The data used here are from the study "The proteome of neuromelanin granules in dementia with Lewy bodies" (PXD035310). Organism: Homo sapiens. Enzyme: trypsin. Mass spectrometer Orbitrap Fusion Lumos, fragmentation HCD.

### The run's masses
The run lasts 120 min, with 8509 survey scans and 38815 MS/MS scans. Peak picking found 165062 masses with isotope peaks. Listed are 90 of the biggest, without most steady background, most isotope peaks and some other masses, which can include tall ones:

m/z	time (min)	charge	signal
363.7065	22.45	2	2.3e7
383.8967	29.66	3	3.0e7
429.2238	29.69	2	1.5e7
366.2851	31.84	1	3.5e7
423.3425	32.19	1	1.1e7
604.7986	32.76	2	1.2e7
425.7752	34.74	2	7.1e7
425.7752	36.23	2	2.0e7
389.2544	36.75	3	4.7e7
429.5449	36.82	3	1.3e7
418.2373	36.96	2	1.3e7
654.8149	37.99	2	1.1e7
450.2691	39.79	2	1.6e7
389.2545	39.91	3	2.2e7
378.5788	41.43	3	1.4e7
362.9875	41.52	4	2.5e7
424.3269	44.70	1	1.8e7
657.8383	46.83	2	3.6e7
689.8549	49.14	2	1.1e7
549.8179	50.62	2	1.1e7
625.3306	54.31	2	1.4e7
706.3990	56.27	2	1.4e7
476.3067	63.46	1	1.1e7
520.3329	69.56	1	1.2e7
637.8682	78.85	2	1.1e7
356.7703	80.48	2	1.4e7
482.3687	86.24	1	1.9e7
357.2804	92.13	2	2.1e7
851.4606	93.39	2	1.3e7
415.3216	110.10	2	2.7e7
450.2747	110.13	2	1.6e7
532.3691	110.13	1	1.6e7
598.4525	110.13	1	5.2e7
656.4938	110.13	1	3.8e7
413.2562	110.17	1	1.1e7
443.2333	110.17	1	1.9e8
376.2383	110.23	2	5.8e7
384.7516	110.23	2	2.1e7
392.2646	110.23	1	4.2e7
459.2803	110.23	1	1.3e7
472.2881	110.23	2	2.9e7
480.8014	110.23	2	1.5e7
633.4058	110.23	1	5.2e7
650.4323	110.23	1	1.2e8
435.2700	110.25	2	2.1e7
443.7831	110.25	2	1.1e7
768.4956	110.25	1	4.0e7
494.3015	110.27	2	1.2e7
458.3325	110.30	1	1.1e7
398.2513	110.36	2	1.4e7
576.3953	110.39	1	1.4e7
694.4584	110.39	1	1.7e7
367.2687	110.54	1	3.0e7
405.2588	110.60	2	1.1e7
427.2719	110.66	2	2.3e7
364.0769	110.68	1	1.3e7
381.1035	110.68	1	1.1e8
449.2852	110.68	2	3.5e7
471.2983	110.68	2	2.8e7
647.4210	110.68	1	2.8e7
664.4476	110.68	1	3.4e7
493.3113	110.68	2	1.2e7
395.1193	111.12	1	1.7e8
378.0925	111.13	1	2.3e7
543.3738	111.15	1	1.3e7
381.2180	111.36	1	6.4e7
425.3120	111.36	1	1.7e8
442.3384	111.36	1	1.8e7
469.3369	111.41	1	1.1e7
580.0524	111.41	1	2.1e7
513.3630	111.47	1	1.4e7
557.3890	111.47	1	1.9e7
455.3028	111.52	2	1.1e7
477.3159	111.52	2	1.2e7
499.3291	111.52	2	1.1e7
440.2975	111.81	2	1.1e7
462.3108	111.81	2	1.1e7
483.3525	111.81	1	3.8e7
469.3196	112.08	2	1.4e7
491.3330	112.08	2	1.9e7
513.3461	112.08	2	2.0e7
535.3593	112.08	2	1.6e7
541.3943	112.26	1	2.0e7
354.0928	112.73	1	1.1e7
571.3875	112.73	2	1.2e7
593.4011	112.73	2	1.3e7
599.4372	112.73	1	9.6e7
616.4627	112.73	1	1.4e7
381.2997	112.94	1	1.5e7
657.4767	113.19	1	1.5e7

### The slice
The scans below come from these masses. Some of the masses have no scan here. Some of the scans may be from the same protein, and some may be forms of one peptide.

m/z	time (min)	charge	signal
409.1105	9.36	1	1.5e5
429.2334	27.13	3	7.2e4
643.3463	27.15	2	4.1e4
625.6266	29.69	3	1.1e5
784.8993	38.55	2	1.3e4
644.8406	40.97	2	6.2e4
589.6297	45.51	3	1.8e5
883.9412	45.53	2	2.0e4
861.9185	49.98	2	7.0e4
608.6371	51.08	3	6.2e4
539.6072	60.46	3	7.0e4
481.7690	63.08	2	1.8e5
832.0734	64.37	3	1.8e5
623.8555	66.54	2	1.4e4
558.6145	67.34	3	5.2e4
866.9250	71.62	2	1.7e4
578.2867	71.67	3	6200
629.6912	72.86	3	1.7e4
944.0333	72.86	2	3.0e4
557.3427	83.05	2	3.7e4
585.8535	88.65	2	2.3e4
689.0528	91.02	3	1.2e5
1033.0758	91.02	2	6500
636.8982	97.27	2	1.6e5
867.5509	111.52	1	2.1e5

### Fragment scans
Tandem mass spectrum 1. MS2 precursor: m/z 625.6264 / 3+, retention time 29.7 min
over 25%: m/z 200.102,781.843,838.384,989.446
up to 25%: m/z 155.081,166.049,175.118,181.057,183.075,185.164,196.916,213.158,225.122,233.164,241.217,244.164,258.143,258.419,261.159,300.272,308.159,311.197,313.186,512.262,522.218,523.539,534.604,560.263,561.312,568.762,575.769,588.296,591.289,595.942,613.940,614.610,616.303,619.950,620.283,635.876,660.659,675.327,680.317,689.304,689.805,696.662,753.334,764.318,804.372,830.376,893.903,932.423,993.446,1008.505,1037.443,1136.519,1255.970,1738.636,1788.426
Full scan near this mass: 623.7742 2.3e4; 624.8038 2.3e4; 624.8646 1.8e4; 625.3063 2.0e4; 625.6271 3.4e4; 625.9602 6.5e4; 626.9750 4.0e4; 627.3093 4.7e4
Fragment annotation: y1 +R (175.118); y9++ (560.263); y11++ +EE (689.304); y12++ +Q (753.334); y13++ +G (781.843); y14++ +L (838.384); b2 +AQ (200.102); b3 +L (313.186); y15-NH3++ (893.903); b2-NH3 (183.075); precursor-NH3+++ (619.950); precursor-NH3+++ isotope (620.283)
Possible identities:
  AQLGQEEEERGEC[Carbamidomethyl]LAR, fairly confident, 90%
From: Amyloid-beta A4 precursor protein-binding family A member 1 (APBA1, Q02410)

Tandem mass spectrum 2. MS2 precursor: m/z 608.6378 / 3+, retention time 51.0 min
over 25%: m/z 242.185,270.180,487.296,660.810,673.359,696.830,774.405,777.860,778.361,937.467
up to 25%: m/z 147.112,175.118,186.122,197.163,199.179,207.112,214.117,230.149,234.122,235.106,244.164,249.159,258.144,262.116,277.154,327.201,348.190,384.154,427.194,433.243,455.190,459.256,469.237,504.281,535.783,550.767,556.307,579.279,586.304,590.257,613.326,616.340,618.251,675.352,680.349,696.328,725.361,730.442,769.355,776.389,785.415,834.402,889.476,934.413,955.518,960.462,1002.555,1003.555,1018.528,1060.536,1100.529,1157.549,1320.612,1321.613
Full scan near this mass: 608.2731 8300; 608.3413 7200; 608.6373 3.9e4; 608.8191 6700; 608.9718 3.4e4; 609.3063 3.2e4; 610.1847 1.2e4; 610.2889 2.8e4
Fragment annotation: y1 +R (175.118); y4 +PSK (487.296); y5 +E (616.340); y6 +G (673.359); y7 +T (774.405); y8 +Y (937.467); y8++ (469.237); y9 +Y (1100.529); y9++ (550.767); y10 +G (1157.549); y10++ (579.279); y11 +Y (1320.612); y11++ (660.810); y12++ +A (696.328); y13++ +Y (777.860); y14++ +L (834.402); b2 +[Carbamidomethyl]-VL (270.180); b3 +Y (433.243); b4 +A (504.281); a2 (242.185); int(YA-CO) (207.112); int(YA) (235.106); int(LY-CO) (249.159); int(LY) (277.154); int(LYA) (348.190); int(YGY) (384.154); int(YAYG) (455.190); y12++ isotope (696.830); y13++ isotope (778.361); y11 isotope (1321.613)
Possible identities:
  [Carbamidomethyl]-VLYAYGYYTGEPSKR, leaning, 80%
From: Glutathione S-transferase 3, mitochondrial (MGST3, O14880), if the peptide is right

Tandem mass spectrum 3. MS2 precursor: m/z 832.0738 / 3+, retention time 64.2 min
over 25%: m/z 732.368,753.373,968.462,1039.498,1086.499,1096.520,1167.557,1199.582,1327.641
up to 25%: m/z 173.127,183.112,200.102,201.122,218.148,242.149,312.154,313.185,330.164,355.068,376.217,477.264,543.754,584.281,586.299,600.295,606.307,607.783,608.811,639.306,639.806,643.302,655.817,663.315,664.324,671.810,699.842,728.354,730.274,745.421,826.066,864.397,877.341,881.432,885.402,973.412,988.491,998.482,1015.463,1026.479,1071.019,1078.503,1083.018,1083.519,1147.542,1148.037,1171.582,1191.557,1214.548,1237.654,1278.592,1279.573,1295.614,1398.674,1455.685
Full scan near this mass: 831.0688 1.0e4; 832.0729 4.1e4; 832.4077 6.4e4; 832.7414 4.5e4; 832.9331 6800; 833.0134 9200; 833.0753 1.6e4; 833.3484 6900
Fragment annotation: y2 +AK (218.148); y4 +SA (376.217); y5 +T (477.264); y6 +E (606.307); y7 +F (753.373); y8 +Q (881.432); y9 +S (968.462); y10 +A (1039.498); y11 +G (1096.520); y12 +A (1167.557); y12++ (584.281); y13 +Q (1295.614); y20++ (1026.479); y21++ +L (1083.018); y22++ +E (1147.542); b2 +LS (201.122); b3 +E (330.164); b9 (1015.463); b10 +A (1086.499); b10++ (543.754); b11 +L (1199.582); b11++ (600.295); b12 +Q (1327.641); b12++ (664.324); b13 +A (1398.674); b13++ (699.842); b14 +G (1455.685); b14++ (728.354); y8-NH3 (864.397); y11-H2O (1078.503); y13-NH3 (1278.592); y13-H2O++ (639.306); b2-H2O (183.112); b3-H2O (312.154); a2 (173.127); a11 (1171.582); precursor-H2O+++ (826.066); int(QA) (200.102); int(LQ) (242.149); int(ALQ) (313.185); y13-H2O++ isotope (639.806); y21++ isotope (1083.519); y22++ isotope (1148.037)
Possible identities:
  LSELDDRADALQAGASQFETSAAK, confident, 99%
From: Vesicle-associated membrane protein 2 (VAMP2, P63027) (or a close relative)

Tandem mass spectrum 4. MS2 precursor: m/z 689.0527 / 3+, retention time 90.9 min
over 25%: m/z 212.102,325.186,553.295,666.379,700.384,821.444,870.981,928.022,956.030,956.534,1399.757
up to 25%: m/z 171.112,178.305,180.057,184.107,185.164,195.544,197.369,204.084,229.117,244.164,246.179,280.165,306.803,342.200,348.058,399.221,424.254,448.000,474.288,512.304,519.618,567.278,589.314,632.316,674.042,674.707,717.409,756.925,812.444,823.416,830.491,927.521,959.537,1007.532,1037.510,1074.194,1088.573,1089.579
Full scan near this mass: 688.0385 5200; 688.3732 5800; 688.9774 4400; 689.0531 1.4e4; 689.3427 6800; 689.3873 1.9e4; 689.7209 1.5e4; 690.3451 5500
Fragment annotation: y2 +VK (246.179); y5 +VDE (589.314); y6 +K (717.409); y7 +L (830.491); y8 +E (959.537); y9 +E (1088.573); y12 +PTL (1399.757); y12++ (700.384); y13++ +L (756.925); y14++ +E (821.444); y15++ +V (870.981); y16++ +I (927.521); y17++ +G (956.030); b2 +[Carbamidomethyl]-PG (212.102); b3 +I (325.186); b4 +V (424.254); b5 +E (553.295); b6 +L (666.379); y14-H2O++ (812.444); a2 (184.107); int(GI) (171.112); int(VE) (229.117); int(IVE) (342.200); int(GIVE) (399.221); y16++ isotope (928.022); y17++ isotope (956.534); y9 isotope (1089.579)
Possible identities:
  [Carbamidomethyl]-PGIVELPTLEELKVDEVK, fairly confident, 85%
From: NADH dehydrogenase [ubiquinone] 1 alpha subcomplex subunit 8 (NDUFA8, P51970)

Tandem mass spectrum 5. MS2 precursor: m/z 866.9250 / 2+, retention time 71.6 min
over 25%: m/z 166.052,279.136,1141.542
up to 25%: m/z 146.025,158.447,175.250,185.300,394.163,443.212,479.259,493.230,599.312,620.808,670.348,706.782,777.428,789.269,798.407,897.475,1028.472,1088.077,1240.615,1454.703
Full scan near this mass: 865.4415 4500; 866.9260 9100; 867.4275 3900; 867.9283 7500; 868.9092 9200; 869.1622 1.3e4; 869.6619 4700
Fragment annotation: y1 +M[Oxidation] (166.052); y2 +I (279.136); y3 +D (394.163); y4 +V (493.230); b5 (599.312); b6 +A (670.348); b7 +Q (798.407); b8 +V (897.475); b10 +DE (1141.542); b11 +V (1240.615); b13 +VD (1454.703); int(VDEV) (443.212)
Possible identities:
  LQQTQAQVDEVVDIM[Oxidation], confident, 99%
From: Vesicle-associated membrane protein 2 (VAMP2, P63027)

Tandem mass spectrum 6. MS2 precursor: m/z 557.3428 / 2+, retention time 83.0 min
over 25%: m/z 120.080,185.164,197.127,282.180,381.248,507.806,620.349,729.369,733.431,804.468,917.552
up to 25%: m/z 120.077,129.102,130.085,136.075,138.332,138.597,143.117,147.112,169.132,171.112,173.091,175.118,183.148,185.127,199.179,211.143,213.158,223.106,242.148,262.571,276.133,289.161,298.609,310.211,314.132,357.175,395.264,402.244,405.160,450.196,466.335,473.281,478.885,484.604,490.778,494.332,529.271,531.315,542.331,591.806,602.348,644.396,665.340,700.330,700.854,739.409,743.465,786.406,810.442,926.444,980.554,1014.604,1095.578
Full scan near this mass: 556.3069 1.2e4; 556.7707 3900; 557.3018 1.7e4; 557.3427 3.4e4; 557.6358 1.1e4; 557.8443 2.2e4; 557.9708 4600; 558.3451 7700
Fragment annotation: y1 +R (175.118); y2 +N (289.161); y3 +L (402.244); y4 +A (473.281); y5 +F (620.349); y6 +L (733.431); y7 +A (804.468); y8 +L (917.552); y9 +P (1014.604); y9++ (507.806); b2 +VP (197.127); b3 +L (310.211); b4 +A (381.248); b5 +L (494.332); a2 (169.132); a5 (466.335); int(PL-CO) (183.148); int(LA) (185.127); int(PL) (211.143); int(PLA) (282.180); int(PLAL) (395.264); int(PLALF) (542.331); immonium F (120.080)
Possible identities:
  VPLALFALNR, confident, 99%
From: Xaa-Pro dipeptidase (PEPD, P12955)

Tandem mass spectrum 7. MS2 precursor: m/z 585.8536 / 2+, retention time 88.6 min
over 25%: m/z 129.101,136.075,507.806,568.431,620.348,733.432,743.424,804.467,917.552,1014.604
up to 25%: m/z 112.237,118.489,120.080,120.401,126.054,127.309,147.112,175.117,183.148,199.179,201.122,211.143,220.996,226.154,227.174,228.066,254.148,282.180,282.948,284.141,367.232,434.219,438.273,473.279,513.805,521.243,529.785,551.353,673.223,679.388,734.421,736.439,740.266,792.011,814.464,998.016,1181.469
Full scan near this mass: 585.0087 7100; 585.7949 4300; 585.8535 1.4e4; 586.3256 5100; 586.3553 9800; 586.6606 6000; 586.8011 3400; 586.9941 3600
Compared with scan 6, the neutral mass is about 57.02 Da heavier. Shared peaks include scan 6's y1, y4, y5, y6, y7, y8, y9 and y9++. Shifted by that mass: scan 6's b2 to 254.148, b3 to 367.232, b4 to 438.273, b5 to 551.353.
Fragment annotation: y1 +R (175.117); y4 +ALN (473.279); y5 +F (620.348); y6 +L (733.432); y7 +A (804.467); y8 +L (917.552); y9 +P (1014.604); y9++ (507.806); b2 +[Carbamidomethyl]-VP (254.148); b3 +L (367.232); b4 +A (438.273); b5 +L (551.353); a1 (129.101); a2 (226.154); int(PL-CO) (183.148); int(PL) (211.143); int(PLA) (282.180); immonium F (120.080)
Possible identities:
  [Carbamidomethyl]-VPLALFALNR, fairly confident, 85%
From: Xaa-Pro dipeptidase (PEPD, P12955)

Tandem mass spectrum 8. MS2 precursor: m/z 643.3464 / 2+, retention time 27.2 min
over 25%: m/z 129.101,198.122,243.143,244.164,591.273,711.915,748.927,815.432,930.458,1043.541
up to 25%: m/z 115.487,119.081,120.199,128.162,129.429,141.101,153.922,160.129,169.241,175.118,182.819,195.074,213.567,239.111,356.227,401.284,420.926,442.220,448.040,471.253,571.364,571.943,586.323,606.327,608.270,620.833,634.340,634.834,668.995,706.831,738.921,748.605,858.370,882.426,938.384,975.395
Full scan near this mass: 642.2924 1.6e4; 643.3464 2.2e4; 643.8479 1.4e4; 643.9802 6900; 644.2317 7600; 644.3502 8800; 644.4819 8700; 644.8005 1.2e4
Fragment annotation: y1 +R (175.118); y3 +LI (401.284); y7 (815.432); y8 +D (930.458); y9 +L (1043.541); y10++ +K (586.323); b2 +[Carbamidomethyl]-GK (243.143); b3 +L (356.227); b4 +D (471.253); precursor-H2O++ (634.340); precursor-NH3++ (634.834)
Possible identities:
  [Carbamidomethyl]-GKLDGNQDLIR, fairly confident, 85%
From: Isocitrate dehydrogenase [NADP], mitochondrial (IDH2, P48735)

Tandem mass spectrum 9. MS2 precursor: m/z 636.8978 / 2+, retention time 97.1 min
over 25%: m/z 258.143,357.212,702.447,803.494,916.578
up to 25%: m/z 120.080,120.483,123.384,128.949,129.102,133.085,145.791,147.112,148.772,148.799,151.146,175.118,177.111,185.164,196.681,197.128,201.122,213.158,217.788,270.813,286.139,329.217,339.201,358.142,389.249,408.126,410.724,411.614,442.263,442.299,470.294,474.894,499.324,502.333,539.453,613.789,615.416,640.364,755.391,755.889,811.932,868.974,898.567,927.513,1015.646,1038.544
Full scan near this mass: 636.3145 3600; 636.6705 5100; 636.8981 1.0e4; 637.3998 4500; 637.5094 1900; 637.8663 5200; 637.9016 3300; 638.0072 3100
Fragment annotation: y1 +R (175.118); y3 +TL (389.249); y4 +L (502.333); y5 +I (615.416); y6 +S (702.447); y7 +T (803.494); y8 +L (916.578); y9 +V (1015.646); b3 +SGL (258.143); b4 +V (357.212); b5 +L (470.294); y8-H2O (898.567); y9-H2O++ (499.324); b4-H2O (339.201); b7-H2O (640.364); a4 (329.217); a5 (442.299); int(LV-CO) (185.164); int(SI) (201.122); int(LV) (213.158)
Possible identities:
  SGLVLTSILTLR, confident, 99%
From: Myelin-associated glycoprotein (MAG, P20916)

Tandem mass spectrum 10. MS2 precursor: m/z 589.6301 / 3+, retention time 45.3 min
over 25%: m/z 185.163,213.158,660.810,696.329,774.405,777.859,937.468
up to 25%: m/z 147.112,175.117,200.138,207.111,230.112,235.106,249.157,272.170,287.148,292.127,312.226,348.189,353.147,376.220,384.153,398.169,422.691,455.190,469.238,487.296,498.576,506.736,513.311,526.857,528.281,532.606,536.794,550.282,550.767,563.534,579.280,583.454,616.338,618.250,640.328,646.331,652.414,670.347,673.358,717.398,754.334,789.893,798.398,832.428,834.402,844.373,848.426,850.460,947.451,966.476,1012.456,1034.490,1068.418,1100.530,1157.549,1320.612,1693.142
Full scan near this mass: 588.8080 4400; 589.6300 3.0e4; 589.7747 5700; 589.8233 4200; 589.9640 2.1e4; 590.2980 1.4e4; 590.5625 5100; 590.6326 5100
Fragment annotation: y1 +R (175.117); y4 +PSK (487.296); y5 +E (616.338); y6 +G (673.358); y7 +T (774.405); y8 +Y (937.468); y8++ (469.238); y9 +Y (1100.530); y9++ (550.767); y10 +G (1157.549); y10++ (579.280); y11 +Y (1320.612); y11++ (660.810); y12++ +A (696.329); y13++ +Y (777.859); y14++ +L (834.402); b2 +VL (213.158); b3 +Y (376.220); a2 (185.163); int(YA-CO) (207.111); int(YA) (235.106); int(AYG) (292.127); int(LYA) (348.189); int(YGY) (384.153); int(YAY) (398.169); int(YAYG) (455.190)
Possible identities:
  VLYAYGYYTGEPSKR, confident, 99%
From: Glutathione S-transferase 3, mitochondrial (MGST3, O14880)

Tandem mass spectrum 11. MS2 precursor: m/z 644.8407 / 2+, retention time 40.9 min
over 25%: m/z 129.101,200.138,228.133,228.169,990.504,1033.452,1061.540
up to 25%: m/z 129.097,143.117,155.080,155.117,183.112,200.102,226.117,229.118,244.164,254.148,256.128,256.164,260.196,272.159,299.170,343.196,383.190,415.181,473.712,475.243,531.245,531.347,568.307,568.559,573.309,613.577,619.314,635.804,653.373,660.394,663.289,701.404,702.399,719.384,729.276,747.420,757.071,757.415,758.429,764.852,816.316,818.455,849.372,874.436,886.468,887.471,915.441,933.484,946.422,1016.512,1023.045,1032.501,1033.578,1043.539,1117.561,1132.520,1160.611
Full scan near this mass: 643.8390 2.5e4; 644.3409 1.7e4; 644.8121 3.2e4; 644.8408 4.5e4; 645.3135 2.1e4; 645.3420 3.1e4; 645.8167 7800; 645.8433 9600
Fragment annotation: y2 +LK (260.196); y5 +SAL (531.347); y6 +E (660.394); y7 +S (747.420); y8 +A (818.455); y9 +D (933.484); y10 +G (990.504); y11 +A (1061.540); y12 +V (1160.611); b2 +[Carbamidomethyl]-AV (228.133); b3 +A (299.170); y1-H2O (129.101); y11-H2O (1043.539); a2 (200.138); int(SAL-H2O) (254.148); int(SAL) (272.159)
Possible identities:
  [Carbamidomethyl]-AVAGDASESALLK, fairly confident, 85%
From: Sodium/potassium-transporting ATPase subunit alpha-1 (ATP1A1, P05023)

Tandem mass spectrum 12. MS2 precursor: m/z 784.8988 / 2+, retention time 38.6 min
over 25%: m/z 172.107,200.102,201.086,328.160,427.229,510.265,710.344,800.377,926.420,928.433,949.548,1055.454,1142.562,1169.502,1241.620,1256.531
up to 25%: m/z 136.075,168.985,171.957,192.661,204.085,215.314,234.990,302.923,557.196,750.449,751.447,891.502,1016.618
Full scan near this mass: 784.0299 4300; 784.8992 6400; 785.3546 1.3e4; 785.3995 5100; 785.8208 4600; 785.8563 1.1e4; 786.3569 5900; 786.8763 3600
Fragment annotation: y8 (800.377); y9 +Q (928.433); y11 +TI (1142.562); y12 +V (1241.620); b2 +[Carbamidomethyl]-AA (200.102); b3 +Q (328.160); b4 +V (427.229); b5-H2O (510.265); a2 (172.107)
Possible identities:
  [Carbamidomethyl]-AAQVTIQSSGTFSSK, doubtful, 35%
From: Alpha-2-macroglobulin (A2M, P01023), if the peptide is right

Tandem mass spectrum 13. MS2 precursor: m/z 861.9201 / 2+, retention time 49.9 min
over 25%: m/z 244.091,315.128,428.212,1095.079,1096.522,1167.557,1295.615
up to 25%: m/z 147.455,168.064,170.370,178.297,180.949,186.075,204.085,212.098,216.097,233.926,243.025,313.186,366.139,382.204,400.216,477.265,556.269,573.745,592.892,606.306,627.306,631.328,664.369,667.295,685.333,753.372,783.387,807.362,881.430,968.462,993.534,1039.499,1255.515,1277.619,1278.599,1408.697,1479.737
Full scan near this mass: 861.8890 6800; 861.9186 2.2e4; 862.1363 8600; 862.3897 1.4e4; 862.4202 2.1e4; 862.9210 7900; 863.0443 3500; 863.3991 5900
Compared with scan 3, the neutral mass is about 771.37 Da lighter. Recurring here: that scan's y6, y7, y8, y9, y10, y11, y12 and y13. Moved by the same mass: that scan's b9 to 244.091 (b2 here), b10 to 315.128 (b3 here), b11 to 428.212 (b4 here), b12 to 556.269 (b5 here), b13 to 627.306 (b6 here).
Fragment annotation: y5 (477.265); y6 +E (606.306); y7 +F (753.372); y8 +Q (881.430); y9 +S (968.462); y10 +A (1039.499); y11 +G (1096.522); y12 +A (1167.557); y13 +Q (1295.615); y14 +L (1408.697); y15 +A (1479.737); b2 +[Carbamidomethyl]-AD (244.091); b3 +A (315.128); b4 +L (428.212); b5 +Q (556.269); b6 +A (627.306); y13-NH3 (1278.599); b7-NH3 (667.295); a2 (216.097); a4 (400.216); int(ALQ) (313.186)
Possible identities:
  [Carbamidomethyl]-ADALQAGASQFETSAAK, leaning, 70%
From: Vesicle-associated membrane protein 2 (VAMP2, P63027) (or a close relative), if the peptide is right

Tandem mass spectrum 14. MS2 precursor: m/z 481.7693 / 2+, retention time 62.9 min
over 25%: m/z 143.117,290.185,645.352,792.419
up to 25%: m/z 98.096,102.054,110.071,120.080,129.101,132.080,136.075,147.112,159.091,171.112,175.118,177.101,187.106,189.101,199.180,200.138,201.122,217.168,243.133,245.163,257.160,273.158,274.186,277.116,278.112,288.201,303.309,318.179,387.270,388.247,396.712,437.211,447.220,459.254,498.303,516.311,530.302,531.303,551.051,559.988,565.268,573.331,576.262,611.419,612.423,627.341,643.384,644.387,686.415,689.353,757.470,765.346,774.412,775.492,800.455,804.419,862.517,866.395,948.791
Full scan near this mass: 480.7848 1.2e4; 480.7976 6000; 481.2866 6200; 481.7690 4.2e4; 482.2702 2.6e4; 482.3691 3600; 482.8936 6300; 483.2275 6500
Fragment annotation: y1 +R (175.118); y2 +V (274.186); y3 +L (387.270); y4 +E (516.311); y5 +E (645.352); y6 +F (792.419); y6++ (396.712); b1 +[Carbamidomethyl]-L (171.112); b2 +F (318.179); b3 +E (447.220); b4 +E (576.262); b5 +L (689.353); y2-NH3 (257.160); y4-H2O (498.303); y5-H2O (627.341); y6-H2O (774.412); a1 (143.117); a2 (290.185); int(EL) (243.133); int(FE) (277.116); immonium E (102.054); immonium F (120.080)
Possible identities:
  [Carbamidomethyl]-LFEELVR, fairly confident, 85%
From: a variant or close relative of Pyruvate kinase PKM (PKM, P14618)

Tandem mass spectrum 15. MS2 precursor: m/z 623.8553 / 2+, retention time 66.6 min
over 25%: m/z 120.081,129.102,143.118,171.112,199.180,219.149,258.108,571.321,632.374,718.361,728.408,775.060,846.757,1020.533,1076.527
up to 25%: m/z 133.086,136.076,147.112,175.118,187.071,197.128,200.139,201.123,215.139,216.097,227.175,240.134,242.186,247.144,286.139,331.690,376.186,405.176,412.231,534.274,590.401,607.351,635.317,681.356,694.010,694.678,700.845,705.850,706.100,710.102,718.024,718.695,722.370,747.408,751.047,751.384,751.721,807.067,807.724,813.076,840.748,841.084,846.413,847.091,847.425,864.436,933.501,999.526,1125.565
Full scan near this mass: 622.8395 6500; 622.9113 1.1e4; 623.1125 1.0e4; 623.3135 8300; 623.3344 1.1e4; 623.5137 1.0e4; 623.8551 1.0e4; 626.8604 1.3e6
Fragment annotation: y1 +K (147.112); y5 (632.374); y6 +D (747.408); y8 +SV (933.501); y9 +S (1020.533); b2 +LI (227.175); y1-H2O (129.102); y2-H2O (242.186); a2 (199.180); immonium F (120.081)
Possible identities:
  LISSVDPQFLK, leaning, 80%
From: Protein PBDC1 (PBDC1, Q9BVG4), if the peptide is right

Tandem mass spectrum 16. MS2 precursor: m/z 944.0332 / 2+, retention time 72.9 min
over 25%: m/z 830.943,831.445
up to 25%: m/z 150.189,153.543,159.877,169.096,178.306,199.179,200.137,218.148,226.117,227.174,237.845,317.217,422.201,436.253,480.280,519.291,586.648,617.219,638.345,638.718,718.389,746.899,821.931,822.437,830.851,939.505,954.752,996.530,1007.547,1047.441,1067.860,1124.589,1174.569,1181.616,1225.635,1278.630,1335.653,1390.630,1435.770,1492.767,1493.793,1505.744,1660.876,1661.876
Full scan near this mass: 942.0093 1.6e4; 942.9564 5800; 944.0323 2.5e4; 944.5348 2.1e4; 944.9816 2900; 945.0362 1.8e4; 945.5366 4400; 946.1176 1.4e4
Fragment annotation: y2 +AK (218.148); y3 +V (317.217); y4 +Y (480.280); y6 +SA (638.345); y9 +TTV (939.505); y10 +G (996.530); y11 +Q (1124.589); y12 +T (1225.635); y14 +PI (1435.770); y14++ (718.389); y15++ +G (746.899); y17 +PA (1660.876); y17++ (830.943); b2 +LI (227.174); y2-H2O (200.137); y17-H2O++ (821.931); y17-NH3++ (822.437); a2 (199.179); int(PA) (169.096); int(PAG) (226.117); int(PAGPI) (436.253); y17++ isotope (831.445)
Possible identities:
  LIPAGPITQGTTVSAYVAK, confident, 99%
From: cAMP and cAMP-inhibited cGMP 3',5'-cyclic phosphodiesterase 10A (PDE10A, Q9Y233)

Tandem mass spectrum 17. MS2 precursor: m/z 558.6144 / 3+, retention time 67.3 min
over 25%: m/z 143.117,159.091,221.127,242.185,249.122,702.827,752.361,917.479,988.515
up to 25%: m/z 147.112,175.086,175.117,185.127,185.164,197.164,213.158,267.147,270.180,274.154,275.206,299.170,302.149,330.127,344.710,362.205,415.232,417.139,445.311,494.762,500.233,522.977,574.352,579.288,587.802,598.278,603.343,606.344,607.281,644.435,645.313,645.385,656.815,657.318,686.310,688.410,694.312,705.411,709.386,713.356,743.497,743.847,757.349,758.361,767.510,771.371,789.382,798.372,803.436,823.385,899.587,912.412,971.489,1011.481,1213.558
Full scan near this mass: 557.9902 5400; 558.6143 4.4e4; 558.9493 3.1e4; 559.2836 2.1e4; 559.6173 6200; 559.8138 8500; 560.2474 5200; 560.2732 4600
Fragment annotation: y1 +K (147.112); y2 +K (275.206); y4 +GL (445.311); y6 +GW (688.410); y6++ (344.710); y7 +D (803.436); y8 +N (917.479); y9 +A (988.515); y9++ (494.762); y10++ +W (587.802); y11++ +D (645.313); y12++ +D (702.827); y13++ +V (752.361); b2 +[Carbamidomethyl]-IV (270.180); b4 +DD (500.233); b5 +W (686.310); b6 +A (757.349); y9-NH3 (971.489); y10-NH3++ (579.288); y12-NH3++ (694.312); y13-NH3++ (743.847); a1 (143.117); a2 (242.185); int(VDD) (330.127); int(DDW) (417.139); immonium W (159.091)
Possible identities:
  [Carbamidomethyl]-IVDDWANDGWGLKK, fairly confident, 85%
From: Calnexin (CANX, P27824)

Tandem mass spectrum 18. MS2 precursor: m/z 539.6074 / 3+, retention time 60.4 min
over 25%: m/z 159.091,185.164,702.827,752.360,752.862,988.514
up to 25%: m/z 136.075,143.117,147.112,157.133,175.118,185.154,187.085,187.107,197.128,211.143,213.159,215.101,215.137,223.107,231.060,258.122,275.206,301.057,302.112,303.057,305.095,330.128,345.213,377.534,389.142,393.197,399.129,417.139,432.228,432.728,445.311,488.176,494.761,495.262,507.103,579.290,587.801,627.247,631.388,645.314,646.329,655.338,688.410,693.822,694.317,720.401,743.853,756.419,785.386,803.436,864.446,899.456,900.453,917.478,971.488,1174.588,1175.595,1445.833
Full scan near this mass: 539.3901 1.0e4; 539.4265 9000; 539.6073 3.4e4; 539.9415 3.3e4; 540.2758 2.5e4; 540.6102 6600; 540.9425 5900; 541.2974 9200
Relative to scan 17, the neutral mass is about 57.02 Da lighter. Recurring here: scan 17's y7, y8, y9, y9++, y10++, y11++, y12++ and y13++. Shifted by that mass: that scan's b2 to 213.159.
Fragment annotation: y1 +K (147.112); y2 +K (275.206); y4 +GL (445.311); y5 +W (631.388); y6 +G (688.410); y7 +D (803.436); y8 +N (917.478); y9 +A (988.514); y9++ (494.761); y10 +W (1174.588); y10++ (587.801); y11++ +D (645.314); y12++ +D (702.827); y13++ +V (752.360); b2 +IV (213.159); y8-NH3 (900.453); y9-NH3 (971.488); y10-NH3++ (579.290); y12-H2O++ (693.822); y12-NH3++ (694.317); y13-NH3++ (743.853); a2 (185.164); int(VD-CO) (187.107); int(VD) (215.101); int(DD) (231.060); int(WA) (258.122); int(DW) (302.112); int(VDD) (330.128); int(DDW) (417.139); int(DDWA) (488.176); immonium W (159.091); y13++ isotope (752.862); y10 isotope (1175.595)
Possible identities:
  IVDDWANDGWGLKK, confident, 99%
From: Calnexin (CANX, P27824)

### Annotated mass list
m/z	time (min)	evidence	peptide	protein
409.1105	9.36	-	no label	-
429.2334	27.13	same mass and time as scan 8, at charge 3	[Carbamidomethyl]-GKLDGNQDLIR	IDH2
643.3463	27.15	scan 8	[Carbamidomethyl]-GKLDGNQDLIR	IDH2
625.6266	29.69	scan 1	AQLGQEEEERGEC[Carbamidomethyl]LAR	APBA1
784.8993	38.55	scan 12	[Carbamidomethyl]-AAQVTIQSSGTFSSK (only a guess)	A2M, if the peptide is right
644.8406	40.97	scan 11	[Carbamidomethyl]-AVAGDASESALLK	ATP1A1
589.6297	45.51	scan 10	VLYAYGYYTGEPSKR	MGST3
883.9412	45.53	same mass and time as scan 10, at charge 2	VLYAYGYYTGEPSKR	MGST3
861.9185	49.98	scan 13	[Carbamidomethyl]-ADALQAGASQFETSAAK (uncertain)	VAMP2 (or a close relative), if the peptide is right
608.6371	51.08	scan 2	[Carbamidomethyl]-VLYAYGYYTGEPSKR (uncertain)	MGST3, if the peptide is right
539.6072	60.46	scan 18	IVDDWANDGWGLKK	CANX
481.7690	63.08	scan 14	[Carbamidomethyl]-LFEELVR	a variant or close relative of PKM
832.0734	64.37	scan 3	LSELDDRADALQAGASQFETSAAK	VAMP2 (or a close relative)
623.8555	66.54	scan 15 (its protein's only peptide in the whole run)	LISSVDPQFLK (uncertain)	PBDC1, if the peptide is right (rests on one peptide)
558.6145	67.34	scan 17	[Carbamidomethyl]-IVDDWANDGWGLKK	CANX
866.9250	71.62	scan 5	LQQTQAQVDEVVDIM[Oxidation]	VAMP2
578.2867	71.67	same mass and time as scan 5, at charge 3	LQQTQAQVDEVVDIM[Oxidation]	VAMP2
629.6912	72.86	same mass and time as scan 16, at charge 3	LIPAGPITQGTTVSAYVAK	PDE10A
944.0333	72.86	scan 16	LIPAGPITQGTTVSAYVAK	PDE10A
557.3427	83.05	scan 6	VPLALFALNR	PEPD
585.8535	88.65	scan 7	[Carbamidomethyl]-VPLALFALNR	PEPD
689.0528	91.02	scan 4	[Carbamidomethyl]-PGIVELPTLEELKVDEVK	NDUFA8
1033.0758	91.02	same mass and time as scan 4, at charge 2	[Carbamidomethyl]-PGIVELPTLEELKVDEVK	NDUFA8
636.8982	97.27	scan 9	SGLVLTSILTLR	MAG
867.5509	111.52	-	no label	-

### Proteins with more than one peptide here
- Scans 3 and 5: 2 peptides of Vesicle-associated membrane protein 2 (VAMP2, P63027). These scans cover residues 32-46 and 60-83 of its 116 residues. 1 of the peptides could also come from a close relative. Scan 13 may belong here too.